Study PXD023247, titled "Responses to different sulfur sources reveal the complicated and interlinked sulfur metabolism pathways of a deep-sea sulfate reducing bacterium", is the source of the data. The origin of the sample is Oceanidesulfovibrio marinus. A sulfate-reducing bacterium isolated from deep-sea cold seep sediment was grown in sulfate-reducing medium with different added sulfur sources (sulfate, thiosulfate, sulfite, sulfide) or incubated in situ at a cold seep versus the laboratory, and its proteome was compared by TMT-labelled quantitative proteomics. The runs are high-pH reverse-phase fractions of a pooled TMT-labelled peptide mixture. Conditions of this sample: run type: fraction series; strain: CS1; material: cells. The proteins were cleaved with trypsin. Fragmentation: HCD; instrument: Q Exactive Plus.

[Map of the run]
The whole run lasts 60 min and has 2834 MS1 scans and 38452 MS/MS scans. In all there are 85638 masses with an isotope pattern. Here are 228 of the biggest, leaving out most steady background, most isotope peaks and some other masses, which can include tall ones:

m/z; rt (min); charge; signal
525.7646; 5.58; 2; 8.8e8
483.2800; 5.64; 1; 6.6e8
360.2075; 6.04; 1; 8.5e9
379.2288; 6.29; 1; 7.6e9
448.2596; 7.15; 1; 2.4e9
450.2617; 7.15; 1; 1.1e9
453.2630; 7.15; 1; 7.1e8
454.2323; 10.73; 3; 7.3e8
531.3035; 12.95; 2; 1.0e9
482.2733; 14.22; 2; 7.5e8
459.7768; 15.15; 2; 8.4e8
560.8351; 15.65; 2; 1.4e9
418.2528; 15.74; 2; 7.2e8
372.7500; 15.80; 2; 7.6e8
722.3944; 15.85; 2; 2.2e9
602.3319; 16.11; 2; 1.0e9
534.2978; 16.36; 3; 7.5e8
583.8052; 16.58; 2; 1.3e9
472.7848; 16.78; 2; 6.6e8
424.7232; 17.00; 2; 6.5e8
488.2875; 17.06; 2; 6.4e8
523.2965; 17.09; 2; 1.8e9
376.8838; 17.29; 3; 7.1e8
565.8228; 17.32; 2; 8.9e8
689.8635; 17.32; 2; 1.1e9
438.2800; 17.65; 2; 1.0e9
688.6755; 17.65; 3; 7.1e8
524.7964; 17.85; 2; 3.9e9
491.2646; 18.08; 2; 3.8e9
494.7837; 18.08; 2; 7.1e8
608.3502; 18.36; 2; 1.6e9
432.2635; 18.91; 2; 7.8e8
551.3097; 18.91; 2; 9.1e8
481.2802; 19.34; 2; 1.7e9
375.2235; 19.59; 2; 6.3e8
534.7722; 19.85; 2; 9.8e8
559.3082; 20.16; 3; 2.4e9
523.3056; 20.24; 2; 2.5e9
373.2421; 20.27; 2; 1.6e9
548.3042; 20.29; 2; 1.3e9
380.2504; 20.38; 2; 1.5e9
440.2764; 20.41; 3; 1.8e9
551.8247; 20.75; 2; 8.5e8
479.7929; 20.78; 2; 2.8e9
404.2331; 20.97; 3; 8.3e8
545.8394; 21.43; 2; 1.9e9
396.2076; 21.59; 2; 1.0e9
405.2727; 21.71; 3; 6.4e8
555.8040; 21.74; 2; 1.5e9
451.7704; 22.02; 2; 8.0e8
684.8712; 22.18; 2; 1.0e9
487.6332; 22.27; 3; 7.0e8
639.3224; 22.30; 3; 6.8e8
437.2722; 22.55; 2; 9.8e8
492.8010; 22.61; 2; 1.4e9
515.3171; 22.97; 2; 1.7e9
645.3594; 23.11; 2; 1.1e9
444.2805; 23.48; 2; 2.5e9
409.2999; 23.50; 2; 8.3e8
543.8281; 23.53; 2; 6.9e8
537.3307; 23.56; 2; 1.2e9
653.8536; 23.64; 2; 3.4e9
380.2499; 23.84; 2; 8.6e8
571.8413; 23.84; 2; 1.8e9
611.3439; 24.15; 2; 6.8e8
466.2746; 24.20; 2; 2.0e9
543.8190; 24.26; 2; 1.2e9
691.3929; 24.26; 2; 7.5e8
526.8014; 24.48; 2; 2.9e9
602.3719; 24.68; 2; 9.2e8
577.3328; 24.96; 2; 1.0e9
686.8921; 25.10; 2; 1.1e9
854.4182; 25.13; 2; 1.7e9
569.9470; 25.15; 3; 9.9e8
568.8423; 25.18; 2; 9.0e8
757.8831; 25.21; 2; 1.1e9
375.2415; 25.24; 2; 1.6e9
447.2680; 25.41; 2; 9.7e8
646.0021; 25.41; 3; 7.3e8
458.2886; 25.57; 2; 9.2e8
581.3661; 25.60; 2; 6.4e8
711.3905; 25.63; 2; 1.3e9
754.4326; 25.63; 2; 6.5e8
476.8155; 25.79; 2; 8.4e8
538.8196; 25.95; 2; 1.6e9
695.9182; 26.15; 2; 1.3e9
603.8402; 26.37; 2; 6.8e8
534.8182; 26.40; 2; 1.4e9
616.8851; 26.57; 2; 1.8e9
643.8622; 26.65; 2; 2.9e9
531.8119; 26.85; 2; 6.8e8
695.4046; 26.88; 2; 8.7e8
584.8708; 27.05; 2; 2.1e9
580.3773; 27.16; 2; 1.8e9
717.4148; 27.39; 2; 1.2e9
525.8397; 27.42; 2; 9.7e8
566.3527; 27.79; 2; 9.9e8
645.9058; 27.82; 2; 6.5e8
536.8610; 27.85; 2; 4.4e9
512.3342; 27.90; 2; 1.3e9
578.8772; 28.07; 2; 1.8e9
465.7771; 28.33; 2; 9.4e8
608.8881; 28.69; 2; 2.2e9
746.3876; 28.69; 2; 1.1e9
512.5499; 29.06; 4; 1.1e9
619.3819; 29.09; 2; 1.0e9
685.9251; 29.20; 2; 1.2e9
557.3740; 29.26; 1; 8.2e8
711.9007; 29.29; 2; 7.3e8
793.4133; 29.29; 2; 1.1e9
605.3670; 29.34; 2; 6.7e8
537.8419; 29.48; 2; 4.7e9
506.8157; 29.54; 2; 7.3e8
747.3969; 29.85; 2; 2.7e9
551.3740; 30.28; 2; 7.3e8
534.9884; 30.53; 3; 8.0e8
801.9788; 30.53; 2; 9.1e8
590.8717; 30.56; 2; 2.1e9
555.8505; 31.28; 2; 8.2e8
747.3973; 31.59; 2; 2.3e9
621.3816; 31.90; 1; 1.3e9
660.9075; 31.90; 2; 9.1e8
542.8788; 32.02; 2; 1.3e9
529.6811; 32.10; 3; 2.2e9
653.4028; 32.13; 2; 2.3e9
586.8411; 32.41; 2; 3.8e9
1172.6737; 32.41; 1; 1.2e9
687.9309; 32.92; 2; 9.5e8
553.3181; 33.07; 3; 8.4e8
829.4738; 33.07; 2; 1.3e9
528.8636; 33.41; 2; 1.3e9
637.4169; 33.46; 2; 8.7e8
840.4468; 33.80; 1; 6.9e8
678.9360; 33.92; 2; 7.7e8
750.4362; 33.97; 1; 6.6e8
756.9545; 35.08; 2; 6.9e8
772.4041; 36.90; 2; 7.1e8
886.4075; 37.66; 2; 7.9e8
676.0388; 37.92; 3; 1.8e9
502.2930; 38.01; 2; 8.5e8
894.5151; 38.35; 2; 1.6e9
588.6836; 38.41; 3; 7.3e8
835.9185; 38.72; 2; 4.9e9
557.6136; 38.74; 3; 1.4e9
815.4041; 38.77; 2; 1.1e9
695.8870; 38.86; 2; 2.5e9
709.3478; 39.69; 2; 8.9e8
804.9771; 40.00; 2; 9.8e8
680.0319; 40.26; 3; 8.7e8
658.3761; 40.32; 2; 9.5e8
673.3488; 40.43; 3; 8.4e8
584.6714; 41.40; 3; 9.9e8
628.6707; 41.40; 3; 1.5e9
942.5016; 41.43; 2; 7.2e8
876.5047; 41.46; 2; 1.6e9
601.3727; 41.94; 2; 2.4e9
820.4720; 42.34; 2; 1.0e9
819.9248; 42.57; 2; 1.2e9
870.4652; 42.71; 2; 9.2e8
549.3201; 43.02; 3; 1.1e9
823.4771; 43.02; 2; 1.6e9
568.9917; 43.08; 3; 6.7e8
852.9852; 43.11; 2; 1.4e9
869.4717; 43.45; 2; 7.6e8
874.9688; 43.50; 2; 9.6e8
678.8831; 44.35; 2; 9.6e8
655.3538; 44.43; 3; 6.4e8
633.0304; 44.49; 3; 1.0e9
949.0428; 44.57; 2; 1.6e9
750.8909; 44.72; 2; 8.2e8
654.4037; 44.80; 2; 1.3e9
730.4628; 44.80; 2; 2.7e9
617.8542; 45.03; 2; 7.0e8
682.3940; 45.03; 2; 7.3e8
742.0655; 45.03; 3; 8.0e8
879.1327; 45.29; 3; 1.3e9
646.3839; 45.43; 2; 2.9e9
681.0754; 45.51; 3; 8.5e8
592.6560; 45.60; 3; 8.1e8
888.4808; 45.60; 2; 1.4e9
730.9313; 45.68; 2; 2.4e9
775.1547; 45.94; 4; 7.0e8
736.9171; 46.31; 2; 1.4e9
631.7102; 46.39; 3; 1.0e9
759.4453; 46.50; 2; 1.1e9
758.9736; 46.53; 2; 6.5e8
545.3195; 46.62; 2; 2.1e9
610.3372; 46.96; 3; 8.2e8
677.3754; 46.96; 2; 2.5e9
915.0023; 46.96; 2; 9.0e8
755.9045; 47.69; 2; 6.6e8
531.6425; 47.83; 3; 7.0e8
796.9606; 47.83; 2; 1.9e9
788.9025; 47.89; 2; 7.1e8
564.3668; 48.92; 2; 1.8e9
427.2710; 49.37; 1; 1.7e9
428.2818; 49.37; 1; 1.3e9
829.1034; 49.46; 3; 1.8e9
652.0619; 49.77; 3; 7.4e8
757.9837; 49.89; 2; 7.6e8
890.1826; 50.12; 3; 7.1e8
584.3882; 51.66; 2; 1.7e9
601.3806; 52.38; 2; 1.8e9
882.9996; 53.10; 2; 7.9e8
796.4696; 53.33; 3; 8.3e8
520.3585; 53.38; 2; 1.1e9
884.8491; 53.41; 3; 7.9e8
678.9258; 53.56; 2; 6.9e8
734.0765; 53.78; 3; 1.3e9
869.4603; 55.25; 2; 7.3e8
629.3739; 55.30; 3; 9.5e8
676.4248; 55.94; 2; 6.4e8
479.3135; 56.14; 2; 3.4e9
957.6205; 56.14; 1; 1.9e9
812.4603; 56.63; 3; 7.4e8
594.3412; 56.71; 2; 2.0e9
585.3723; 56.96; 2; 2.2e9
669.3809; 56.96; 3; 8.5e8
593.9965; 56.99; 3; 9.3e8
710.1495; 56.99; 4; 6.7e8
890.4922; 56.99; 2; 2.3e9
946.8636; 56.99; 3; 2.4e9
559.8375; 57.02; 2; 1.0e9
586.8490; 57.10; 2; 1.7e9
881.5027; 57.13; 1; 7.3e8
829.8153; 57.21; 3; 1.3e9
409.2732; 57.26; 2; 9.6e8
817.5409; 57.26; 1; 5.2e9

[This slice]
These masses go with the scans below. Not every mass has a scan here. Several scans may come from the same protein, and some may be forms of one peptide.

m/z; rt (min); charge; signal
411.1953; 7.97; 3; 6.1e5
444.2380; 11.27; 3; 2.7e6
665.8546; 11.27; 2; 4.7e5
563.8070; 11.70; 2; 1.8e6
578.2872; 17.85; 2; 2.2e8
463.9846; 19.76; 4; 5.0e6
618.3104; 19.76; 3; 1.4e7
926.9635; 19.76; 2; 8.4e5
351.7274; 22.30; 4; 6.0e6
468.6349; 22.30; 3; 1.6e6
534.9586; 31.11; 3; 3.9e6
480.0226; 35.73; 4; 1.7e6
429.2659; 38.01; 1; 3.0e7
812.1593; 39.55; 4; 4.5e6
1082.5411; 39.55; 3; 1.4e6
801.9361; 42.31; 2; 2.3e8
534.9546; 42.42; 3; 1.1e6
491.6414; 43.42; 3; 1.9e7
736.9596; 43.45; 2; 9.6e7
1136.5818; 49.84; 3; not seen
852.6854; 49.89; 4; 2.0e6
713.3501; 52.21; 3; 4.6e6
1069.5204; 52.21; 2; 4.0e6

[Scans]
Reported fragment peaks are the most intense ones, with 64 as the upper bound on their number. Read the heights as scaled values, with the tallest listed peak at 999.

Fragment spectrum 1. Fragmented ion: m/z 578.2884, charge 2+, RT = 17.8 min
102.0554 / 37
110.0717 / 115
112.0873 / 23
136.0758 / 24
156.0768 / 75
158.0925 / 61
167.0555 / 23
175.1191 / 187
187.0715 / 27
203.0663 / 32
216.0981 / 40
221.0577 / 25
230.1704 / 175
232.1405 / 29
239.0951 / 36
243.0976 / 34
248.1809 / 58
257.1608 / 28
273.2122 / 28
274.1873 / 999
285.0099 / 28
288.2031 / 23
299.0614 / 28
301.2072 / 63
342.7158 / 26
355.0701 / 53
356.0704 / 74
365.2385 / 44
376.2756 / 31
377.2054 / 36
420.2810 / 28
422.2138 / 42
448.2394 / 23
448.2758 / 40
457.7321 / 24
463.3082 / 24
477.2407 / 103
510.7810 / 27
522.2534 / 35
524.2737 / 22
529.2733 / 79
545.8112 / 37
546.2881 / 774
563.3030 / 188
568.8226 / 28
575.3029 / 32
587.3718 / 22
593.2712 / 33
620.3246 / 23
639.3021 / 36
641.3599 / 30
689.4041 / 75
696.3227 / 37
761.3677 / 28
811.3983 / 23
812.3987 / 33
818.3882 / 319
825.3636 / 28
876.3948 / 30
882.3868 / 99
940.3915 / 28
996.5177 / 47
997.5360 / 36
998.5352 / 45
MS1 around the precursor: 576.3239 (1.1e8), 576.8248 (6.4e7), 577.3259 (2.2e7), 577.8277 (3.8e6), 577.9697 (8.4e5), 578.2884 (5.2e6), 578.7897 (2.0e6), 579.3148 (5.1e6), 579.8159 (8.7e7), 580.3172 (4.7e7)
Fragment assignments: 112.0873 imm(R-NH3), 158.0925 y(1)-NH3, 175.1191 y(1), 230.1704 tag ion, 257.1608 y(2)-NH3, 273.2122 a(1), 274.1873 y(2), 301.2072 b(1), 420.2810 a(2), 448.2758 b(2), 529.2733 y(5)-CH4SO, 546.2881 p-CH4SO^2+, 563.3030 b(3), 593.2712 y(5), 620.3246 b(4), 818.3882 b(6)-CH4SO, 882.3868 b(6)
Top candidate: [TMT6plex]-AFDGM[Oxidation]DVR
Chance of being right: 99%
Protein: 4Fe-4S dicluster domain-containing protein (E8L03_10985, A0ABX6NFS2)

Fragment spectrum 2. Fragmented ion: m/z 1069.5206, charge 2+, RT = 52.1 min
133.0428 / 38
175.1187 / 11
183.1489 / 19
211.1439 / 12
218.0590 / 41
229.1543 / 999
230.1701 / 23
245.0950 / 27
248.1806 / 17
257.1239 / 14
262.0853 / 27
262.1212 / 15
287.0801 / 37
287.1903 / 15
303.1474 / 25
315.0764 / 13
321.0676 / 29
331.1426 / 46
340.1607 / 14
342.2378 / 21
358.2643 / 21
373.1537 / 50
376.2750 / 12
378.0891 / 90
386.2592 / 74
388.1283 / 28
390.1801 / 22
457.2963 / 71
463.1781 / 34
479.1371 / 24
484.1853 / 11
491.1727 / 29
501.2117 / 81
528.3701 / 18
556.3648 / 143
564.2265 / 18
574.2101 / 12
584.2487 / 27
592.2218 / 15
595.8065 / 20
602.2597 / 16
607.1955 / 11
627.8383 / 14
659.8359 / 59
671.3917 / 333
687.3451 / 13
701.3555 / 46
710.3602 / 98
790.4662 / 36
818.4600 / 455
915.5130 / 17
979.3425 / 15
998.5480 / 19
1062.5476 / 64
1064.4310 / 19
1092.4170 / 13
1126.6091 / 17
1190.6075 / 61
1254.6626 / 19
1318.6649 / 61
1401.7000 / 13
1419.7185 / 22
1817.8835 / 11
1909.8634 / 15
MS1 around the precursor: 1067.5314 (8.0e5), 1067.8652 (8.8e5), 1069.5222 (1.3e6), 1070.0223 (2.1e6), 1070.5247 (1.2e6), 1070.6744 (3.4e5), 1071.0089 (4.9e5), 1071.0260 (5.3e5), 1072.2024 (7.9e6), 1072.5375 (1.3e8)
Fragment assignments: 133.0428 imm(C(cam)), 211.1439 y(2)-H2O, 218.0590 internal C[Carbamidomethyl]G, 229.1543 y(2), 230.1701 tag ion, 245.0950 internal PM[Oxidation], 257.1239 internal QQ, 262.0853 internal TC[Carbamidomethyl], 287.1903 b(1), 321.0676 internal C[Carbamidomethyl]C[Carbamidomethyl], 331.1426 internal C[Carbamidomethyl]GL, 342.2378 y(3), 358.2643 a(2), 373.1537 internal PM[Oxidation]Q, 378.0891 internal C[Carbamidomethyl]C[Carbamidomethyl]G, 386.2592 b(2), 457.2963 b(3), 479.1371 internal TC[Carbamidomethyl]C[Carbamidomethyl]G, 491.1727 internal C[Carbamidomethyl]C[Carbamidomethyl]GL, 501.2117 internal PM[Oxidation]QQ, 528.3701 a(4), 556.3648 b(4), 602.2597 internal PM[Oxidation]QQT, 671.3917 b(5), 790.4662 a(6), 818.4600 b(6), 915.5130 b(7), 998.5480 b(8)-CH4SO, 1062.5476 b(8), 1126.6091 b(9)-CH4SO, 1190.6075 b(9), 1254.6626 b(10)-CH4SO, 1318.6649 b(10), 1401.7000 b(11)-H2O, 1419.7185 b(11), 1909.8634 b(15)
Top candidate: [TMT6plex]-GVAVDFPM[Oxidation]QQTC[Carbamidomethyl]C[Carbamidomethyl]GLPL
Chance of being right: 99%
Protein: 4Fe-4S dicluster domain-containing protein (E8L03_10985, A0ABX6NFS2)

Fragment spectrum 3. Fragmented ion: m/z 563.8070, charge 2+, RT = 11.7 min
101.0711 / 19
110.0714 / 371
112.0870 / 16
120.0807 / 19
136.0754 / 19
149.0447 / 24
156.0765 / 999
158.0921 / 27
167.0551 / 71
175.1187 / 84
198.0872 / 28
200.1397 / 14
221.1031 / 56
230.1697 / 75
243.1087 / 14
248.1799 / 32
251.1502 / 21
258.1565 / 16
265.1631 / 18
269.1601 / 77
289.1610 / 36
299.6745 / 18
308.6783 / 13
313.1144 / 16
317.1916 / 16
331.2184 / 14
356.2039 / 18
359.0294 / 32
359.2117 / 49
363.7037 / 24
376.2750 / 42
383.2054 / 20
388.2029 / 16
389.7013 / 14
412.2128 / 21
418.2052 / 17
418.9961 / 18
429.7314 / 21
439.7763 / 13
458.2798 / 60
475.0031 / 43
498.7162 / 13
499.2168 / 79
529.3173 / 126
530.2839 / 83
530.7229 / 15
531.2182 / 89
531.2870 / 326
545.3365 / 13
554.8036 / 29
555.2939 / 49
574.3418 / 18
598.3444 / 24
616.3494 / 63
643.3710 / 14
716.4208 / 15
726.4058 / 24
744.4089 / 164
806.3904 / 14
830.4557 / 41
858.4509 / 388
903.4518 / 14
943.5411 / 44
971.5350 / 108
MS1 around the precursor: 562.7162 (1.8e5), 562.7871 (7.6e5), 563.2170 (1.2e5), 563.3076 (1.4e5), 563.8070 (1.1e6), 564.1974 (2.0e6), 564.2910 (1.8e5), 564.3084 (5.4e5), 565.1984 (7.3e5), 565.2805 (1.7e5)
Fragment assignments: 101.0711 imm(Q), 110.0714 imm(H), 156.0765 y(1), 230.1697 tag ion, 243.1087 internal QN, 251.1502 y(2)-H2O, 269.1601 y(2), 331.2184 a(1), 359.2117 b(1), 383.2054 y(3), 458.2798 b(2), 529.3173 b(3), 554.8036 p-H2O^2+, 555.2939 p-NH3^2+, 598.3444 b(4)-H2O, 616.3494 b(4), 744.4089 b(5), 830.4557 a(6), 858.4509 b(6), 943.5411 a(7), 971.5350 b(7)
Top candidate: [TMT6plex]-EVASQNIH
Chance of being right: 99%
Protein: 4Fe-4S dicluster domain-containing protein (E8L03_10985, A0ABX6NFS2)

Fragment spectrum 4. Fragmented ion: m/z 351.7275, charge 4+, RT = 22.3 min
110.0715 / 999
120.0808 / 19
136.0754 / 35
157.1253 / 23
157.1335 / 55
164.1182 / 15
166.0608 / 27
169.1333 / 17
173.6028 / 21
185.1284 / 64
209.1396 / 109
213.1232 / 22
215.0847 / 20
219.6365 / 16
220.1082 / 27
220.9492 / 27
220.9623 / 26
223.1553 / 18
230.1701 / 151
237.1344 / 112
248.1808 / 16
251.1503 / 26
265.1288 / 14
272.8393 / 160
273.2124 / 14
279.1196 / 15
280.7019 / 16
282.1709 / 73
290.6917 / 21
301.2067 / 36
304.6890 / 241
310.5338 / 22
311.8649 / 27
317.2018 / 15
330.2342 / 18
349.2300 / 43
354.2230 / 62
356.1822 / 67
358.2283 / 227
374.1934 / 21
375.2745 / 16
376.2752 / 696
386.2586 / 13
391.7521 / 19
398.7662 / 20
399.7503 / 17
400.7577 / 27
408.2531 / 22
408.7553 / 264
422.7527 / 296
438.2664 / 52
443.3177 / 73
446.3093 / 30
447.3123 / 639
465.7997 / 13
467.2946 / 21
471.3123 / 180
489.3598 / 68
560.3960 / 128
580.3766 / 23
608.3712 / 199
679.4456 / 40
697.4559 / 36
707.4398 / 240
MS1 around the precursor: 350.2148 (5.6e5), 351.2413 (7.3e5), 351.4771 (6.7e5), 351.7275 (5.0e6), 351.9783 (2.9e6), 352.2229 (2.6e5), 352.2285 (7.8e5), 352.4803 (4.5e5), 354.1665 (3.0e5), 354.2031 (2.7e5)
Fragment assignments: 110.0715 imm(H), 157.1335 internal LA-CO, 185.1284 internal LA, 209.1396 internal HV-CO, 223.1553 internal IH-CO, 230.1701 tag ion, 237.1344 internal HV, 251.1503 internal IH, 273.2124 a(1), 280.7019 y(3)^2+, 282.1709 b(6)^3+, 301.2067 b(1), 304.6890 b(4)^2+, 311.8649 y(6)^3+, 330.2342 a(2), 349.2300 y(4)^2+, 354.2230 b(5)^2+, 358.2283 b(2), 374.1934 internal HVH, 376.2752 y(1), 398.7662 y(5)^2+, 422.7527 b(6)^2+, 443.3177 a(3), 447.3123 y(2), 467.2946 y(6)^2+, 471.3123 b(3), 560.3960 y(3), 580.3766 a(4), 608.3712 b(4), 679.4456 y(4)-H2O, 697.4559 y(4), 707.4398 b(5)
Top candidate: [TMT6plex]-AGIHVHLAK[TMT6plex]
Chance of being right: 99%
Protein: 4Fe-4S dicluster domain-containing protein (E8L03_10985, A0ABX6NFS2)

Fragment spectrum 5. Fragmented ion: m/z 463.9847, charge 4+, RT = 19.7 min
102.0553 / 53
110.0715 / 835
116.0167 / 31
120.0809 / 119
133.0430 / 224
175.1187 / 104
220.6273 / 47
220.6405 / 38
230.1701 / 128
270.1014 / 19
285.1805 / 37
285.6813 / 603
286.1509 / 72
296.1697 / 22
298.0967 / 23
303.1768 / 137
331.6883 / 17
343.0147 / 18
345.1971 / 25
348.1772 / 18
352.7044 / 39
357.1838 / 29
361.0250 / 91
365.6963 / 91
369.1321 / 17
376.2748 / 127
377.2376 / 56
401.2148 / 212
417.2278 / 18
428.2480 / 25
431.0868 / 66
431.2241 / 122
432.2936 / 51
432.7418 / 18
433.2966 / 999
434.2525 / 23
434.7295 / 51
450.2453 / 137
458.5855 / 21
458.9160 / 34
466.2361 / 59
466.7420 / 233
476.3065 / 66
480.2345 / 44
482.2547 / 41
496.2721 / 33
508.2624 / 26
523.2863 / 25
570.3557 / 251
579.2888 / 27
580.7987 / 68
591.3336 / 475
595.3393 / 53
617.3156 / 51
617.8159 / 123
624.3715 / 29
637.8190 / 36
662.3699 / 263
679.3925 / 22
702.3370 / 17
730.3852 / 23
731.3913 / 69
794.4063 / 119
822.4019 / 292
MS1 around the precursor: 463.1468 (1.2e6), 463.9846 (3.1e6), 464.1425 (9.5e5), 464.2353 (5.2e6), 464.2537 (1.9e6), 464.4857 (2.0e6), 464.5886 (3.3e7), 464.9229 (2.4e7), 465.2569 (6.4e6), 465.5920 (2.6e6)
Fragment assignments: 102.0553 imm(E), 110.0715 imm(H), 120.0809 imm(F), 175.1187 y(1), 230.1701 tag ion, 286.1509 y(2)-NH3, 303.1768 y(2), 345.1971 b(1), 431.2241 b(5)^2+, 450.2453 y(3), 466.7420 b(6)^2+, 482.2547 b(2), 523.2863 b(7)^2+, 579.2888 y(4), 580.7987 b(8)^2+, 595.3393 b(3), 637.8190 b(9)^2+, 702.3370 b(10)^2+
Top candidate: [TMT6plex]-DHIHEALDNEFQR
Chance of being right: 99%
Protein: 4Fe-4S dicluster domain-containing protein (E8L03_10985, A0ABX6NFS2)
Likely also present: [TMT6plex]-FVDAC[Carbamidomethyl]HGK[TMT6plex] [z=3] - 376.2748 y(1), 433.2966 y(2), 476.3065 b(2), 570.3557 y(3), 591.3336 b(3), 662.3699 b(4), 730.3852 y(4), 822.4019 b(5)

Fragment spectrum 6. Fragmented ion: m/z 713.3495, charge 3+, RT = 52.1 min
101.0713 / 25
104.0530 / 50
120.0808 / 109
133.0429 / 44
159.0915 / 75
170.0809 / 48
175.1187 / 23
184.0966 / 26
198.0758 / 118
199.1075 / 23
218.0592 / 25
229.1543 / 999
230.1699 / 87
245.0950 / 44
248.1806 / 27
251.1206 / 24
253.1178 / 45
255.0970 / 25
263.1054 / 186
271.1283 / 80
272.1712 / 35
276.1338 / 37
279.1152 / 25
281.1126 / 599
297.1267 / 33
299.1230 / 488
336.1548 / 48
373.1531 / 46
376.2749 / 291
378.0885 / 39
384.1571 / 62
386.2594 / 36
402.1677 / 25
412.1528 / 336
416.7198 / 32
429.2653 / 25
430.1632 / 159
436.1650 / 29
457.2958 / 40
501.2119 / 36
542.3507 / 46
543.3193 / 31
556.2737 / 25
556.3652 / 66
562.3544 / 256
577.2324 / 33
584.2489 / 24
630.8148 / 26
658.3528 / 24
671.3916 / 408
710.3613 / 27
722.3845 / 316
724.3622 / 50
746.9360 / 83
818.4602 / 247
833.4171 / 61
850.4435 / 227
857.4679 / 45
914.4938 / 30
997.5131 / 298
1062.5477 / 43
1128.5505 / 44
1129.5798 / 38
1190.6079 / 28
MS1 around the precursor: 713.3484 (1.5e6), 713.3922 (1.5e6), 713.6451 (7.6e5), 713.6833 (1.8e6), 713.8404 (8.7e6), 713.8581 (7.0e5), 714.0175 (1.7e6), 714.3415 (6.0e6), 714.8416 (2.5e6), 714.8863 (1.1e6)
The same neutral mass as scan 2, at another charge and at about the same time. The peaks in common include scan 2's b(2), b(3), b(4), b(5), b(6), b(8), b(9) and y(2).
Fragment assignments: 101.0713 imm(Q), 104.0530 imm(M), 120.0808 imm(F), 133.0429 imm(C(cam)), 229.1543 y(2), 230.1699 tag ion, 373.1531 internal PM[Oxidation]Q, 378.0885 internal C[Carbamidomethyl]C[Carbamidomethyl]G, 386.2594 b(2), 457.2958 b(3), 501.2119 internal PM[Oxidation]QQ, 556.3652 b(4), 671.3916 b(5), 818.4602 b(6), 1062.5477 b(8), 1190.6079 b(9)
Top candidate: [TMT6plex]-GVAVDFPM[Oxidation]QQTC[Carbamidomethyl]C[Carbamidomethyl]GLPL
Chance of being right: 98%
Protein: 4Fe-4S dicluster domain-containing protein (E8L03_10985, A0ABX6NFS2)

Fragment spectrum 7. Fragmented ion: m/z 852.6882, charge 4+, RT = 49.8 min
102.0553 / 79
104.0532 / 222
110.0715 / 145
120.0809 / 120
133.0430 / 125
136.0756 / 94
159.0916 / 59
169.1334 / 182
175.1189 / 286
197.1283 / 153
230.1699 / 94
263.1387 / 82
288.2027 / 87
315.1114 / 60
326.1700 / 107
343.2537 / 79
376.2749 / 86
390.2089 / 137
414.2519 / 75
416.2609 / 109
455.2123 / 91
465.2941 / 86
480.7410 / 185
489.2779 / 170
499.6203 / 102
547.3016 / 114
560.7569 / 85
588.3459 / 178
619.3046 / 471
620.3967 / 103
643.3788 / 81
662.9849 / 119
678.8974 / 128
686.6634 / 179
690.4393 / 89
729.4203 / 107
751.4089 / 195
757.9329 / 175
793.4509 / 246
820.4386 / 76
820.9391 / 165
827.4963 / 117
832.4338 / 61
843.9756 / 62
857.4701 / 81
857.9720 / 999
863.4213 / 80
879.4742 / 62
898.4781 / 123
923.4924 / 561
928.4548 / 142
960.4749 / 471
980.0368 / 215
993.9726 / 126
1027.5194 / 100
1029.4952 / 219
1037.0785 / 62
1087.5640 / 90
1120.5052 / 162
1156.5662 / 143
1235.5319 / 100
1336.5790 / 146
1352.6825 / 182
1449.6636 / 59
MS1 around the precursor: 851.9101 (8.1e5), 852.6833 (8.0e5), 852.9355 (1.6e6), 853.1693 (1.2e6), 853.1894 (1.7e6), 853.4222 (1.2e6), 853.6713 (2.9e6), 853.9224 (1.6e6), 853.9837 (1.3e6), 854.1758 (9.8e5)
Fragment assignments: 102.0553 imm(E), 104.0532 imm(M), 133.0430 imm(C(cam)), 175.1189 y(1), 230.1699 tag ion, 288.2027 y(2), 315.1114 internal C[Carbamidomethyl]PG, 416.2609 y(3), 465.2941 b(4)^2+, 480.7410 y(8)^2+, 547.3016 y(4), 560.7569 y(9)^2+, 643.3788 b(7)^2+, 678.8974 b(8)^2+, 729.4203 b(9)^2+, 757.9329 b(10)^2+, 793.4509 b(11)^2+, 857.9720 b(12)^2+, 863.4213 y(7), 923.4924 b(13)^2+, 960.4749 y(8), 980.0368 b(14)^2+, 1120.5052 y(9), 1235.5319 y(10), 1336.5790 y(11), 1449.6636 y(12)
Top candidate: [TMT6plex]-NK[TMT6plex]LDNIEATGAEMIITDC[Carbamidomethyl]PGC[Carbamidomethyl]VMQIR
Chance of being right: 99%
Protein: 4Fe-4S dicluster domain-containing protein (E8L03_10985, A0ABX6NFS2)

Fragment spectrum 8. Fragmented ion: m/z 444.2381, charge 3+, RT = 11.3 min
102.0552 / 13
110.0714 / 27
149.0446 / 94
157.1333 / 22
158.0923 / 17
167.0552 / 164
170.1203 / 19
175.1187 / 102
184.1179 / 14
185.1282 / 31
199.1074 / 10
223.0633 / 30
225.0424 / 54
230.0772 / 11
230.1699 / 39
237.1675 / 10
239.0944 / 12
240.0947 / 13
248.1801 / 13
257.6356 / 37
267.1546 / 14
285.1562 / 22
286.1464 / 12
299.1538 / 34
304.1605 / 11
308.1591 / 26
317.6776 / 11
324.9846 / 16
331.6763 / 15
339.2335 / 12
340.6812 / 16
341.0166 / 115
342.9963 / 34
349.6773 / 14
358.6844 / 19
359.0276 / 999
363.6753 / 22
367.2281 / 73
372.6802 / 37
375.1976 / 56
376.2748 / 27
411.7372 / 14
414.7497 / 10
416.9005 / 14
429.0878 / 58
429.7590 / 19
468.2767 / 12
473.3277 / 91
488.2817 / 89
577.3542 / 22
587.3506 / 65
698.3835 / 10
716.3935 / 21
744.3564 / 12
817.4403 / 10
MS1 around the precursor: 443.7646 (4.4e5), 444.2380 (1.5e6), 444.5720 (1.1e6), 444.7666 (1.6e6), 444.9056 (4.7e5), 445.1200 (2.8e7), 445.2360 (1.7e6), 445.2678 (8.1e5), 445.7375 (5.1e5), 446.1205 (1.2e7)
Fragment assignments: 102.0552 imm(E), 110.0714 imm(H), 158.0923 y(1)-NH3, 175.1187 y(1), 184.1179 b(1)^2+, 230.1699 tag ion, 257.6356 b(2)^2+, 299.1538 b(3)-H2O^2+, 304.1605 y(2), 308.1591 b(3)^2+, 339.2335 a(1), 363.6753 b(4)-H2O^2+, 367.2281 b(1), 372.6802 b(4)^2+, 375.1976 y(3), 488.2817 y(4), 587.3506 y(5), 698.3835 y(6)-H2O, 716.3935 y(6), 744.3564 b(4), 817.4403 y(7)
Top candidate: [TMT6plex]-HM[Oxidation]TEVLAER
Chance of being right: 99%
Protein: 4Fe-4S dicluster domain-containing protein (E8L03_10985, A0ABX6NFS2)

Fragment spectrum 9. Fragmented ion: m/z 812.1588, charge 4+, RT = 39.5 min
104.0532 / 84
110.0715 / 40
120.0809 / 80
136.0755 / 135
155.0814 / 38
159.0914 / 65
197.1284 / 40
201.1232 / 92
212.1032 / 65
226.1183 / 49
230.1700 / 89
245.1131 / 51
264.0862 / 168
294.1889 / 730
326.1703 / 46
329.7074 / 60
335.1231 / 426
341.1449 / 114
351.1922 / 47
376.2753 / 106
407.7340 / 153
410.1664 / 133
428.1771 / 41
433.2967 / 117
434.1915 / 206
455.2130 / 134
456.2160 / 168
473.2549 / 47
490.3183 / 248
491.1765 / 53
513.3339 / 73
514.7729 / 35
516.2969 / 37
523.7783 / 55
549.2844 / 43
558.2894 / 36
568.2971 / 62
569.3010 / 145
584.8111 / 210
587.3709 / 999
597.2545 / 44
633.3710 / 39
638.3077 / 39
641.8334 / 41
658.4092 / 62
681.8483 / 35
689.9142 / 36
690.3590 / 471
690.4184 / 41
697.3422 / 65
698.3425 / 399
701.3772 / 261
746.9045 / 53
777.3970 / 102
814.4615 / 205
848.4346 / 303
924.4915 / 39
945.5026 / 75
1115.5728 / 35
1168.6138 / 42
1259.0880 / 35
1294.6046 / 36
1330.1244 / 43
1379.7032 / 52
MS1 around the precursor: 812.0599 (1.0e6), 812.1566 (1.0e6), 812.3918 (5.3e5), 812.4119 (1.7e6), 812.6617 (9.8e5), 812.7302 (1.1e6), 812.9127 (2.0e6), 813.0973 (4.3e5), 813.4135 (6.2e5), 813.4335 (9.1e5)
Fragment assignments: 104.0532 imm(M), 110.0715 imm(H), 136.0755 imm(Y), 155.0814 internal GP, 159.0914 imm(W), 212.1032 internal PN, 226.1183 internal APG, 230.1700 tag ion, 294.1889 y(4)^2+, 329.7074 y(5)^2+, 341.1449 internal PNE, 376.2753 y(1), 433.2967 y(2), 490.3183 y(3), 516.2969 b(3), 587.3709 y(4), 658.4092 y(5), 701.3772 b(5), 814.4615 b(6), 945.5026 b(7), 1115.5728 b(9)-H2O, 1259.0880 b(21)^2+, 1294.6046 b(22)^2+, 1330.1244 b(23)^2+
Top candidate: [TMT6plex]-NATGQIMTSYGTWIHGPNEDNAAPGGK[TMT6plex]
Chance of being right: 90%
Protein: 4Fe-4S dicluster domain-containing protein (E8L03_10985, A0ABX6NFS2)

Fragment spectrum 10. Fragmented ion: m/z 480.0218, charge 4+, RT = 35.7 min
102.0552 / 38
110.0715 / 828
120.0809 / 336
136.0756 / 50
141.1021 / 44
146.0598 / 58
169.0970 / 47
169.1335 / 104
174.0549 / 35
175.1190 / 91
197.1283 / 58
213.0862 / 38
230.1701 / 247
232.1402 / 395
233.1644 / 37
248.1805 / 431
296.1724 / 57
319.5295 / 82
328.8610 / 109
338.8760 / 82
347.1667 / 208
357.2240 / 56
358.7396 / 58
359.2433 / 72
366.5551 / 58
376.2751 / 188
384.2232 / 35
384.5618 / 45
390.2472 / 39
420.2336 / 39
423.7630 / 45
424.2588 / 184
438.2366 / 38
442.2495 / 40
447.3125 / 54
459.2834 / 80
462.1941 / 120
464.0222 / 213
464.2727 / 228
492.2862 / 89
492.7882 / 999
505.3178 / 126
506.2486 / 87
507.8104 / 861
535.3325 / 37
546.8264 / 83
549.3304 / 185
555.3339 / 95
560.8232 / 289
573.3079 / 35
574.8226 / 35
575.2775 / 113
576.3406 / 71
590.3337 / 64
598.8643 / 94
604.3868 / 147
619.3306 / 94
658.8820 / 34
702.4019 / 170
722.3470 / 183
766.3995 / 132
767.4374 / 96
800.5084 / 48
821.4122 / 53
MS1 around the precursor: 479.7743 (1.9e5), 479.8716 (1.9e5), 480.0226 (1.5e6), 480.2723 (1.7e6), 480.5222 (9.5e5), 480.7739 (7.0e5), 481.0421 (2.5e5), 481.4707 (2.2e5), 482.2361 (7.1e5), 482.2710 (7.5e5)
Fragment assignments: none
Top candidate: unidentified

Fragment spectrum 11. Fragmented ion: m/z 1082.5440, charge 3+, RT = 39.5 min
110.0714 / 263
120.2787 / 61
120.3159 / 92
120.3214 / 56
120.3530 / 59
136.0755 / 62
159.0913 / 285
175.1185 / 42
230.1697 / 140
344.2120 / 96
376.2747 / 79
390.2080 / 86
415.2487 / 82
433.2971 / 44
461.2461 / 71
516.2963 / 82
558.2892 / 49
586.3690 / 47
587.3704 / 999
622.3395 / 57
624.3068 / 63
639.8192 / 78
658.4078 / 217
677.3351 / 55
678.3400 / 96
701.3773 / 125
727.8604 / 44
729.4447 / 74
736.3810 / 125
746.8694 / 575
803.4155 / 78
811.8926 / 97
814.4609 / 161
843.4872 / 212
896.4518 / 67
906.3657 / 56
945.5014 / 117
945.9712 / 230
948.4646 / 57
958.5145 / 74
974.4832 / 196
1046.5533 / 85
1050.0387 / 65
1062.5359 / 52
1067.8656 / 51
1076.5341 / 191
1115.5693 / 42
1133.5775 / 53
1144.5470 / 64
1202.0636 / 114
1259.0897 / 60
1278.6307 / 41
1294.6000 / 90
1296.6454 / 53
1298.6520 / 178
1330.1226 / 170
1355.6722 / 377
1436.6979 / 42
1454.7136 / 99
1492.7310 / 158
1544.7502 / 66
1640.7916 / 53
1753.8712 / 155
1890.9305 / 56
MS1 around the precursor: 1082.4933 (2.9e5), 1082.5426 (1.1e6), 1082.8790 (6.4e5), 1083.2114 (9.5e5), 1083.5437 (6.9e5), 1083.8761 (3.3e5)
The same neutral mass as scan 9, at another charge and at about the same time. Shared peaks include that scan's b(7), b(21)^2+, b(22)^2+, b(23)^2+, y(1), y(2), y(4) and y(5).
Fragment assignments: 110.0714 imm(H), 136.0755 imm(Y), 159.0913 imm(W), 230.1697 tag ion, 344.2120 b(1), 376.2747 y(1), 415.2487 b(2), 433.2971 y(2), 516.2963 b(3), 587.3704 y(4), 658.4078 y(5), 678.3400 y(12)^2+, 701.3773 b(5), 729.4447 y(6), 746.8694 y(13)^2+, 803.4155 y(14)^2+, 814.4609 b(6), 843.4872 y(7), 896.4518 y(15)^2+, 945.5014 b(7), 945.9712 b(15)^2+, 958.5145 y(8), 974.4832 b(16)^2+, 1046.5533 b(8), 1076.5341 p-H2O^3+, 1115.5693 b(9)-H2O, 1133.5775 b(9), 1144.5470 b(19)^2+, 1202.0636 b(20)^2+, 1259.0897 b(21)^2+, 1278.6307 b(10)-H2O, 1294.6000 b(22)^2+, 1296.6454 b(10), 1298.6520 y(11), 1330.1226 b(23)^2+, 1355.6722 y(12), 1436.6979 b(12)-H2O, 1454.7136 b(12), 1492.7310 y(13), 1640.7916 b(13), 1753.8712 b(14), 1890.9305 b(15)
Top candidate: [TMT6plex]-NATGQIMTSYGTWIHGPNEDNAAPGGK[TMT6plex]
Chance of being right: 99%
Protein: 4Fe-4S dicluster domain-containing protein (E8L03_10985, A0ABX6NFS2)

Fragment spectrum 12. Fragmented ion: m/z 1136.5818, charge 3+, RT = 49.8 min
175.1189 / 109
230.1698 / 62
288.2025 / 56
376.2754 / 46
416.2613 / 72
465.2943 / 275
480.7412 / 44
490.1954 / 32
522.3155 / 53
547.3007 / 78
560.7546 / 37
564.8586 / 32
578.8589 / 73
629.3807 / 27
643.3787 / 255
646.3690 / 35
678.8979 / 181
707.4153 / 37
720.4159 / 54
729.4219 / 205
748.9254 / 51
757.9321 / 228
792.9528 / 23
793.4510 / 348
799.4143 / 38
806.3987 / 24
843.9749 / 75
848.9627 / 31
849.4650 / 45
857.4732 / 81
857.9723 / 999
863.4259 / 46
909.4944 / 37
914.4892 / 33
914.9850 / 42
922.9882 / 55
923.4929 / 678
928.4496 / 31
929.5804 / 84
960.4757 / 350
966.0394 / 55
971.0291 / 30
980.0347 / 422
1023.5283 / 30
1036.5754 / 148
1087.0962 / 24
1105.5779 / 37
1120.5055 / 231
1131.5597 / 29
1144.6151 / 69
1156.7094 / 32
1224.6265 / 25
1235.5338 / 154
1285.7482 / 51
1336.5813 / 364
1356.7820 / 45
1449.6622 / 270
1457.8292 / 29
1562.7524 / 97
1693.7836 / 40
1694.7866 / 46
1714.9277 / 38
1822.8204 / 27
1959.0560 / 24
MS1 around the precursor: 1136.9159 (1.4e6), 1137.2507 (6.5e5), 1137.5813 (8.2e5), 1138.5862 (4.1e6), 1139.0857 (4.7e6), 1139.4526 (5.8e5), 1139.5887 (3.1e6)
The same neutral mass as scan 7, at another charge and at about the same time. The peaks in common include that scan's y(7), y(8), y(8)^2+, y(9), y(9)^2+, y(10), y(11) and y(12).
Fragment assignments: 175.1189 y(1), 230.1698 tag ion, 288.2025 y(2), 416.2613 y(3), 465.2943 b(4)^2+, 480.7412 y(8)^2+, 490.1954 internal ITDC[Carbamidomethyl], 522.3155 b(5)^2+, 547.3007 y(4), 560.7546 y(9)^2+, 578.8589 b(6)^2+, 643.3787 b(7)^2+, 646.3690 y(5), 678.8979 b(8)^2+, 720.4159 b(9)-H2O^2+, 729.4219 b(9)^2+, 748.9254 b(10)-H2O^2+, 757.9321 b(10)^2+, 793.4510 b(11)^2+, 806.3987 y(6), 848.9627 b(12)-H2O^2+, 849.4650 b(12)-NH3^2+, 857.9723 b(12)^2+, 863.4259 y(7), 914.4892 b(13)-H2O^2+, 914.9850 b(13)-NH3^2+, 923.4929 b(13)^2+, 929.5804 b(4), 960.4757 y(8), 971.0291 b(14)-H2O^2+, 980.0347 b(14)^2+, 1036.5754 b(15)^2+, 1087.0962 b(16)^2+, 1120.5055 y(9), 1144.6151 b(17)^2+, 1156.7094 b(6), 1224.6265 b(18)^2+, 1235.5338 y(10), 1285.7482 b(7), 1336.5813 y(11), 1356.7820 b(8), 1449.6622 y(12), 1457.8292 b(9), 1562.7524 y(13), 1693.7836 y(14), 1694.7866 y(14) isotope, 1714.9277 b(12), 1822.8204 y(15), 1959.0560 b(14)
Top candidate: [TMT6plex]-NK[TMT6plex]LDNIEATGAEMIITDC[Carbamidomethyl]PGC[Carbamidomethyl]VMQIR
Chance of being right: 99%
Protein: 4Fe-4S dicluster domain-containing protein (E8L03_10985, A0ABX6NFS2)

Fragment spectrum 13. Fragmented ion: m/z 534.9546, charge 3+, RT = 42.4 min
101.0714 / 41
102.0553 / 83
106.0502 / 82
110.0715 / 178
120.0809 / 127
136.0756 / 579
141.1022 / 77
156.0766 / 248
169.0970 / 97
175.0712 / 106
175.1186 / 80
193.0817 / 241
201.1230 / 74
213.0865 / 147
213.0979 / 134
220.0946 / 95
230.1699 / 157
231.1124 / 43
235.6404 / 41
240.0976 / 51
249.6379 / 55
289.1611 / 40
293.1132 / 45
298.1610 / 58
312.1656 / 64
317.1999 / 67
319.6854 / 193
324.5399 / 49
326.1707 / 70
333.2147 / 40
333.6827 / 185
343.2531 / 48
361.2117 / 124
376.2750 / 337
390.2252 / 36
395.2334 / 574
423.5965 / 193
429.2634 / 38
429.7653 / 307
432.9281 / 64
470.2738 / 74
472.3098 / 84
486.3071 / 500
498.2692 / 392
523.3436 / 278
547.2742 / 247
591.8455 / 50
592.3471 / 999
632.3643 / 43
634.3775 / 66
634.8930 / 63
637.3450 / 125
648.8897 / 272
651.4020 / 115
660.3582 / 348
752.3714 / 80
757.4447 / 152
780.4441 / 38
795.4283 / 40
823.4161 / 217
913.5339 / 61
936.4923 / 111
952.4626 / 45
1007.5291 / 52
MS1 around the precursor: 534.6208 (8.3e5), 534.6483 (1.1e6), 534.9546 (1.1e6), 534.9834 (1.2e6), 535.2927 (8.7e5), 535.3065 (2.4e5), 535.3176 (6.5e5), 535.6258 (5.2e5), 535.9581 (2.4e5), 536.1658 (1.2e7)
Fragment assignments: 101.0714 imm(Q), 102.0553 imm(E), 120.0809 imm(F), 136.0756 imm(Y), 230.1699 tag ion, 333.2147 a(1), 361.2117 b(1), 376.2750 y(1), 523.3436 y(2), 547.2742 b(3), 632.3643 a(4), 634.3775 y(3)-NH3, 651.4020 y(3), 660.3582 b(4), 780.4441 y(4), 795.4283 a(5), 823.4161 b(5), 952.4626 b(6)
Top candidate: [TMT6plex]-MGELYEQFK[TMT6plex]
Chance of being right: 90%
Protein: 4Fe-4S dicluster domain-containing protein (E8L03_10985, A0ABX6NFS2)

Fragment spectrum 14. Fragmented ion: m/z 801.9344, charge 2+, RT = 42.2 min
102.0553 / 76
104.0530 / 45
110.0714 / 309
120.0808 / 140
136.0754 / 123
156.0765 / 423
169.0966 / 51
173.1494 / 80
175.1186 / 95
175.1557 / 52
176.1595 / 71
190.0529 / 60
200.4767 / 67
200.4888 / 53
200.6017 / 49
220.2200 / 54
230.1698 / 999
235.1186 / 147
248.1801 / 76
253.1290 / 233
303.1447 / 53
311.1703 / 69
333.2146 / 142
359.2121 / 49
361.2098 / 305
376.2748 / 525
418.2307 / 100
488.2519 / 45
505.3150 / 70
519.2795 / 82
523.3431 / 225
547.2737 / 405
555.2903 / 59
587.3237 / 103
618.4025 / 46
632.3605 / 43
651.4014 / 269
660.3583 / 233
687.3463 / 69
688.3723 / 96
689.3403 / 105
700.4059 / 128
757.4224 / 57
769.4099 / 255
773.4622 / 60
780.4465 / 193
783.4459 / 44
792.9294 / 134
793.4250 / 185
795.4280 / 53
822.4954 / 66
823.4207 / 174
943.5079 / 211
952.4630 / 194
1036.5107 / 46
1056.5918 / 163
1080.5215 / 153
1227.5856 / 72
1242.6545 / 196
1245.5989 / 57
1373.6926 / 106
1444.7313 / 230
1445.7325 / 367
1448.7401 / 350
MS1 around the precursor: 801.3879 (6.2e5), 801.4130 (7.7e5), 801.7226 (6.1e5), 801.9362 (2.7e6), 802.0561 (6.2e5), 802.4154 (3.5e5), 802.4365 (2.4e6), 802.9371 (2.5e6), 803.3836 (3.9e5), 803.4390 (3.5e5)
The same neutral mass as scan 13, in a different charge state and at about the same time. The peaks in common include scan 13's b(3), b(4), b(5), b(6), y(1), y(2), y(3) and y(4).
Fragment assignments: 102.0553 imm(E), 104.0530 imm(M), 120.0808 imm(F), 136.0754 imm(Y), 230.1698 tag ion, 333.2146 a(1), 361.2098 b(1), 376.2748 y(1), 418.2307 b(2), 519.2795 a(3), 523.3431 y(2), 547.2737 b(3), 632.3605 a(4), 651.4014 y(3), 660.3583 b(4), 780.4465 y(4), 792.9294 p-H2O^2+, 793.4250 p-NH3^2+, 795.4280 a(5), 823.4207 b(5), 943.5079 y(5), 952.4630 b(6), 1056.5918 y(6), 1080.5215 b(7), 1227.5856 b(8), 1242.6545 y(8)
Top candidate: [TMT6plex]-MGELYEQFK[TMT6plex]
Chance of being right: 99%
Protein: 4Fe-4S dicluster domain-containing protein (E8L03_10985, A0ABX6NFS2)

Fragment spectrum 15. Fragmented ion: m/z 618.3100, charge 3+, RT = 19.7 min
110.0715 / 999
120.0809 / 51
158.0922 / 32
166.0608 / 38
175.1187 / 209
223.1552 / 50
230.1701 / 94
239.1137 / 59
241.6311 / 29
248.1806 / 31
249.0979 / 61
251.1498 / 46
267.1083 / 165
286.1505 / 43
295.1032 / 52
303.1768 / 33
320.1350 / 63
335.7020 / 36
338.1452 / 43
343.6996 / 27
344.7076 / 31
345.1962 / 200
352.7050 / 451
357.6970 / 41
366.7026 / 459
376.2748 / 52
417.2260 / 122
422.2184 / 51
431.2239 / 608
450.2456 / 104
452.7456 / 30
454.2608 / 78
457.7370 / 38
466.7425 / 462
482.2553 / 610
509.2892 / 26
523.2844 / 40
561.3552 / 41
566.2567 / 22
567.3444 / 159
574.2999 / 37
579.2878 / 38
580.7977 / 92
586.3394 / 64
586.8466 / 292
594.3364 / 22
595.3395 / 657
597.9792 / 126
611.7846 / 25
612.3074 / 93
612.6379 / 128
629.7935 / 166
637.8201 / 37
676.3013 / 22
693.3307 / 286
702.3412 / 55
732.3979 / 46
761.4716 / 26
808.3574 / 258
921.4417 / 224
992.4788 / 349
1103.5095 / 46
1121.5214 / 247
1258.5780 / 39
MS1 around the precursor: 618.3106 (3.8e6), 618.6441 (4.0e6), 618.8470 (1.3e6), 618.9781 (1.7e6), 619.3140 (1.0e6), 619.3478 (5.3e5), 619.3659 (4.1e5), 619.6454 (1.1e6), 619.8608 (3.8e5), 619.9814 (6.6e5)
The same neutral mass as scan 5, in a different charge state and at about the same time. Shared peaks include scan 5's b(7)^2+, b(8)^2+, b(9)^2+, b(10)^2+, y(1), y(2), y(3) and y(4).
Fragment assignments: 110.0715 imm(H), 120.0809 imm(F), 158.0922 y(1)-NH3, 175.1187 y(1), 223.1552 internal HI-CO, 230.1701 tag ion, 239.1137 internal HE-CO, 241.6311 b(2)^2+, 249.0979 internal HE-H2O, 251.1498 internal HI, 267.1083 internal HE, 286.1505 y(2)-NH3, 303.1768 y(2), 320.1350 internal HEA-H2O, 338.1452 internal HEA, 345.1962 b(1), 357.6970 b(4)-H2O^2+, 366.7026 b(4)^2+, 422.2184 b(5)-H2O^2+, 431.2239 b(5)^2+, 450.2456 y(3), 454.2608 a(2), 457.7370 b(6)-H2O^2+, 466.7425 b(6)^2+, 482.2553 b(2), 523.2844 b(7)^2+, 567.3444 a(3), 579.2878 y(4), 580.7977 b(8)^2+, 595.3395 b(3), 612.3074 p-H2O^3+, 612.6379 p-NH3^3+, 629.7935 y(10)^2+, 637.8201 b(9)^2+, 676.3013 y(5)-NH3, 693.3307 y(5), 702.3412 b(10)^2+, 732.3979 b(4), 808.3574 y(6), 921.4417 y(7), 992.4788 y(8), 1103.5095 y(9)-H2O, 1121.5214 y(9), 1258.5780 y(10)
Top candidate: [TMT6plex]-DHIHEALDNEFQR
Chance of being right: 99%
Protein: 4Fe-4S dicluster domain-containing protein (E8L03_10985, A0ABX6NFS2)

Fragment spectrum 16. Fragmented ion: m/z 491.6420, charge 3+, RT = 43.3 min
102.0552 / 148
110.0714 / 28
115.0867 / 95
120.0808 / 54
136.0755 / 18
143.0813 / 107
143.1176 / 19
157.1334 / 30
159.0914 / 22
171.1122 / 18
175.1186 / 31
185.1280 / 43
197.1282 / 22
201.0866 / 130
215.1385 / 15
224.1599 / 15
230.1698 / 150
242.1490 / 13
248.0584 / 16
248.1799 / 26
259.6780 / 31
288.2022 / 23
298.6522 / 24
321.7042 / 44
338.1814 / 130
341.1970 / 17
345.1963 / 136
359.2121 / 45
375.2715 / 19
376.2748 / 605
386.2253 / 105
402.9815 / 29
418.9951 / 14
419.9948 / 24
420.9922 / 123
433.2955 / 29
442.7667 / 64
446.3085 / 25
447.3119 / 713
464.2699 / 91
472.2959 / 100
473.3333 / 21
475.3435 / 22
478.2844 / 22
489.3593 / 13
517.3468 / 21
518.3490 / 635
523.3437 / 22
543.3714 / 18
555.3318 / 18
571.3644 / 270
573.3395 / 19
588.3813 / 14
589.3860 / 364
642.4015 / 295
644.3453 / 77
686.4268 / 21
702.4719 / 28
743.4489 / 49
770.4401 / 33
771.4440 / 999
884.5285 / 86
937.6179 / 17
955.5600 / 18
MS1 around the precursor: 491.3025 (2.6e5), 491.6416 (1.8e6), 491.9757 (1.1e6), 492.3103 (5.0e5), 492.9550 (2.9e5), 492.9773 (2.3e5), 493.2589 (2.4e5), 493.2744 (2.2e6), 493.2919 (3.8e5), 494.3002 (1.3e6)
Fragment assignments: 102.0552 imm(E), 115.0867 internal AA-CO, 143.0813 internal AA, 143.1176 internal VA-CO, 157.1334 internal IA-CO, 171.1122 internal VA, 185.1280 internal IA, 201.0866 internal AE, 224.1599 y(2)^2+, 230.1698 tag ion, 259.6780 y(3)^2+, 359.2121 b(1), 376.2748 y(1), 447.3119 y(2), 472.2959 b(2), 518.3490 y(3), 543.3714 a(3), 571.3644 b(3), 589.3860 y(4), 642.4015 b(4), 702.4719 y(5), 743.4489 a(5), 771.4440 b(5), 884.5285 b(6), 955.5600 b(7)
Top candidate: [TMT6plex]-ELVAEIAAAK[TMT6plex]
Chance of being right: 99%
Protein: 4Fe-4S dicluster domain-containing protein (E8L03_10985, A0ABX6NFS2)

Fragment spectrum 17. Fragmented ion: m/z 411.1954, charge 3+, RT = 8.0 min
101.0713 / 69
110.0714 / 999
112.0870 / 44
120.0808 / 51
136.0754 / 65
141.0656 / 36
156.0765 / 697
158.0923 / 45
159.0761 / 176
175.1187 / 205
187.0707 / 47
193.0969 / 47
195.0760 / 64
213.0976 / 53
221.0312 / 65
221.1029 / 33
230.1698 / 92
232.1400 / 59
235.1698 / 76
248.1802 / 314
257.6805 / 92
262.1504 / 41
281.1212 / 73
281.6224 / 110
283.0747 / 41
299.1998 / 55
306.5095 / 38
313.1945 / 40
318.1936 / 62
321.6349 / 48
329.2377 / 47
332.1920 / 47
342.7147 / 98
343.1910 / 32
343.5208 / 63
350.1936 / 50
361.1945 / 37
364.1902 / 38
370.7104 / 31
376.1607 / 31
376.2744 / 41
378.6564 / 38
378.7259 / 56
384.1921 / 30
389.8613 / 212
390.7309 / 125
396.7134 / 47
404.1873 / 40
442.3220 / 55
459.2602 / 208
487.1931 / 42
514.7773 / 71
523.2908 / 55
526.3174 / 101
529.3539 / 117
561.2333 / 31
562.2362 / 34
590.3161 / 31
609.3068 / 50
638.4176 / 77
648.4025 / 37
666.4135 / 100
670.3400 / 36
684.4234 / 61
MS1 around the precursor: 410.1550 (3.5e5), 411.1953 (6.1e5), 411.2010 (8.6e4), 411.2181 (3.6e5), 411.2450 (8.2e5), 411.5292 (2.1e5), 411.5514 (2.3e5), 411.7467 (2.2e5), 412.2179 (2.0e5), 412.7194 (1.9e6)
Fragment assignments: 110.0714 imm(H), 136.0754 imm(Y), 156.0765 y(1), 213.0976 y(2), 230.1698 tag ion, 321.6349 y(5)^2+, 364.1902 b(5)^2+, 376.1607 y(3), 378.6564 y(7)^2+, 389.8613 p-CH4SO^3+, 487.1931 y(4)-H2O, 526.3174 b(4)-CH4SO, 590.3161 b(4)
Top candidate: [TMT6plex]-M[Oxidation]VGGHEYGH
Chance of being right: 98%
Protein: 4Fe-4S dicluster domain-containing protein (E8L03_10985, A0ABX6NFS2)

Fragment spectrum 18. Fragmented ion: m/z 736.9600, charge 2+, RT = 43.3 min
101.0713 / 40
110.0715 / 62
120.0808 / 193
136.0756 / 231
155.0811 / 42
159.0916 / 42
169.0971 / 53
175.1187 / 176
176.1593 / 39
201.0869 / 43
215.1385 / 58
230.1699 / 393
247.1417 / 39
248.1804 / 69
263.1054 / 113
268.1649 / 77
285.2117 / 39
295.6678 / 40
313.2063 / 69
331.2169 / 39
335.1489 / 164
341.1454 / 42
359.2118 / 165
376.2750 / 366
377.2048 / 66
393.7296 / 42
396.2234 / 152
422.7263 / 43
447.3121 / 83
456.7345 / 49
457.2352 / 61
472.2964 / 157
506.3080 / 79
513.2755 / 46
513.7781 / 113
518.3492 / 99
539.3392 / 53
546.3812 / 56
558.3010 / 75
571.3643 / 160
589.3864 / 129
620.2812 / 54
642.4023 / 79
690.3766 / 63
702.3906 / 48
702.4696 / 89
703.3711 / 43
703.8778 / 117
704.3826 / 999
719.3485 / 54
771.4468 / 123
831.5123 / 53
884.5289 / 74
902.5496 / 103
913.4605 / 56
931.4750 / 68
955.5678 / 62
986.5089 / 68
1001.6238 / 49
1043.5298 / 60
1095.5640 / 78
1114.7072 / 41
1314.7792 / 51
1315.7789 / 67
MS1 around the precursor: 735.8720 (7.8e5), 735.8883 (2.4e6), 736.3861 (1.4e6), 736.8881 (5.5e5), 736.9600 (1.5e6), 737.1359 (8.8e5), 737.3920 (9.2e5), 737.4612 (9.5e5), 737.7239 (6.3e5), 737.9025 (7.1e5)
The same neutral mass as scan 16, in a different charge state and at about the same time. Recurring here: that scan's b(5), b(6), b(7), y(1), y(2), y(3), y(4) and y(5).
Fragment assignments: 230.1699 tag ion, 331.2169 a(1), 359.2118 b(1), 376.2750 y(1), 447.3121 y(2), 472.2964 b(2), 518.3492 y(3), 571.3643 b(3), 589.3864 y(4), 642.4023 b(4), 702.4696 y(5), 771.4468 b(5), 831.5123 y(6), 884.5289 b(6), 902.5496 y(7), 955.5678 b(7), 1001.6238 y(8), 1114.7072 y(9)
Top candidate: [TMT6plex]-ELVAEIAAAK[TMT6plex]
Chance of being right: 99%
Protein: 4Fe-4S dicluster domain-containing protein (E8L03_10985, A0ABX6NFS2)

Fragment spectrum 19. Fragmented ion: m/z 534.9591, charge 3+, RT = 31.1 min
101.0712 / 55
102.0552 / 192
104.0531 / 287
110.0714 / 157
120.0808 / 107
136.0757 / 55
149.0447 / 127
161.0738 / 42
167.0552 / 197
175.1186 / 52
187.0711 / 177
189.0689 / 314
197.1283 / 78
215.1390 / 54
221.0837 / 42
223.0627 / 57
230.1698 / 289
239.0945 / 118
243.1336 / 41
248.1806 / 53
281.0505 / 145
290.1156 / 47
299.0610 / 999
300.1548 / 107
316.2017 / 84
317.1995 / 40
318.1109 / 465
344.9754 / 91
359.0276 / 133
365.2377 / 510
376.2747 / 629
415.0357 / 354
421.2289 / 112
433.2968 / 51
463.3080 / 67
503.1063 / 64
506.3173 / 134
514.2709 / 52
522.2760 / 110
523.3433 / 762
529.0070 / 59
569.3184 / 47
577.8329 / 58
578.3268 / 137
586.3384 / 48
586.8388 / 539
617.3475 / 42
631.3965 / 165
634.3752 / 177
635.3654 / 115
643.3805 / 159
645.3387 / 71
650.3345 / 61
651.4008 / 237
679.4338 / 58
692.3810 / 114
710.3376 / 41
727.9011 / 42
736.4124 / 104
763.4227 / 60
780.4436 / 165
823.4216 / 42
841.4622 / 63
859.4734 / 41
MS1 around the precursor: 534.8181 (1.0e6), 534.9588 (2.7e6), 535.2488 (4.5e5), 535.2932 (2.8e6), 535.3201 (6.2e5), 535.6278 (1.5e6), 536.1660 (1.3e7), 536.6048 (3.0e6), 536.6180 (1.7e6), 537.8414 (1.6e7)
Same neutral mass as scan 14, in a different charge state, but 11 min earlier. The peaks in common include scan 14's b(5), y(1), y(2), y(3) and y(4).
Fragment assignments: 101.0712 imm(Q), 102.0552 imm(E), 104.0531 imm(M), 120.0808 imm(F), 136.0757 imm(Y), 230.1698 tag ion, 300.1548 internal GEL, 376.2747 y(1), 506.3173 y(2)-NH3, 523.3433 y(2), 634.3752 y(3)-NH3, 651.4008 y(3), 763.4227 y(4)-NH3, 780.4436 y(4), 823.4216 b(5)
Top candidate: [TMT6plex]-MGELYEQFK[TMT6plex]
Chance of being right: 98%
Protein: 4Fe-4S dicluster domain-containing protein (E8L03_10985, A0ABX6NFS2)

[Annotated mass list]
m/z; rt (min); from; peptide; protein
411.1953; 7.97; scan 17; [TMT6plex]-M[Oxidation]VGGHEYGH; 4Fe-4S dicluster domain-containing protein (A0ABX6NFS2)
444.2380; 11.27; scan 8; [TMT6plex]-HM[Oxidation]TEVLAER; 4Fe-4S dicluster domain-containing protein (A0ABX6NFS2)
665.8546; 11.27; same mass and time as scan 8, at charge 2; [TMT6plex]-HM[Oxidation]TEVLAER; 4Fe-4S dicluster domain-containing protein (A0ABX6NFS2)
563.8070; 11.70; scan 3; [TMT6plex]-EVASQNIH; 4Fe-4S dicluster domain-containing protein (A0ABX6NFS2)
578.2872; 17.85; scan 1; [TMT6plex]-AFDGM[Oxidation]DVR; 4Fe-4S dicluster domain-containing protein (A0ABX6NFS2)
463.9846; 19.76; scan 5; [TMT6plex]-DHIHEALDNEFQR; 4Fe-4S dicluster domain-containing protein (A0ABX6NFS2)
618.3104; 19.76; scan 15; [TMT6plex]-DHIHEALDNEFQR; 4Fe-4S dicluster domain-containing protein (A0ABX6NFS2)
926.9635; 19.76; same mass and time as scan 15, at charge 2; [TMT6plex]-DHIHEALDNEFQR; 4Fe-4S dicluster domain-containing protein (A0ABX6NFS2)
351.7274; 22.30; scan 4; [TMT6plex]-AGIHVHLAK[TMT6plex]; 4Fe-4S dicluster domain-containing protein (A0ABX6NFS2)
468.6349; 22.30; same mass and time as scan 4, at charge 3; [TMT6plex]-AGIHVHLAK[TMT6plex]; 4Fe-4S dicluster domain-containing protein (A0ABX6NFS2)
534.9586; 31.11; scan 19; [TMT6plex]-MGELYEQFK[TMT6plex]; 4Fe-4S dicluster domain-containing protein (A0ABX6NFS2)
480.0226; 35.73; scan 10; unlabelled; -
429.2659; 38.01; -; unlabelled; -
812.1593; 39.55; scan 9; [TMT6plex]-NATGQIMTSYGTWIHGPNEDNAAPGGK[TMT6plex]; 4Fe-4S dicluster domain-containing protein (A0ABX6NFS2)
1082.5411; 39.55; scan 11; [TMT6plex]-NATGQIMTSYGTWIHGPNEDNAAPGGK[TMT6plex]; 4Fe-4S dicluster domain-containing protein (A0ABX6NFS2)
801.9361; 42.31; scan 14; [TMT6plex]-MGELYEQFK[TMT6plex]; 4Fe-4S dicluster domain-containing protein (A0ABX6NFS2)
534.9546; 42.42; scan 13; [TMT6plex]-MGELYEQFK[TMT6plex]; 4Fe-4S dicluster domain-containing protein (A0ABX6NFS2)
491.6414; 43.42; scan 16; [TMT6plex]-ELVAEIAAAK[TMT6plex]; 4Fe-4S dicluster domain-containing protein (A0ABX6NFS2)
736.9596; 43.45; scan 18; [TMT6plex]-ELVAEIAAAK[TMT6plex]; 4Fe-4S dicluster domain-containing protein (A0ABX6NFS2)
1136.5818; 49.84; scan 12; [TMT6plex]-NK[TMT6plex]LDNIEATGAEMIITDC[Carbamidomethyl]PGC[Carbamidomethyl]VMQIR; 4Fe-4S dicluster domain-containing protein (A0ABX6NFS2)
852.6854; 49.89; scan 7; [TMT6plex]-NK[TMT6plex]LDNIEATGAEMIITDC[Carbamidomethyl]PGC[Carbamidomethyl]VMQIR; 4Fe-4S dicluster domain-containing protein (A0ABX6NFS2)
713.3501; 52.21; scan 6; [TMT6plex]-GVAVDFPM[Oxidation]QQTC[Carbamidomethyl]C[Carbamidomethyl]GLPL; 4Fe-4S dicluster domain-containing protein (A0ABX6NFS2)
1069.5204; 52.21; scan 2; [TMT6plex]-GVAVDFPM[Oxidation]QQTC[Carbamidomethyl]C[Carbamidomethyl]GLPL; 4Fe-4S dicluster domain-containing protein (A0ABX6NFS2)

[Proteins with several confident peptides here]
- Scans 1, 2, 3, 4, 5, 6, 7, 8, 9, 11, 12, 13, 14, 15, 16, 17, 18 and 19: 11 peptides of 4Fe-4S dicluster domain-containing protein (E8L03_10985, A0ABX6NFS2). These scans cover residues 12-24, 41-58, 65-73, 79-87, 260-286, 328-336, 509-525, 536-543, 672-697 and 711-719 of its 722 residues.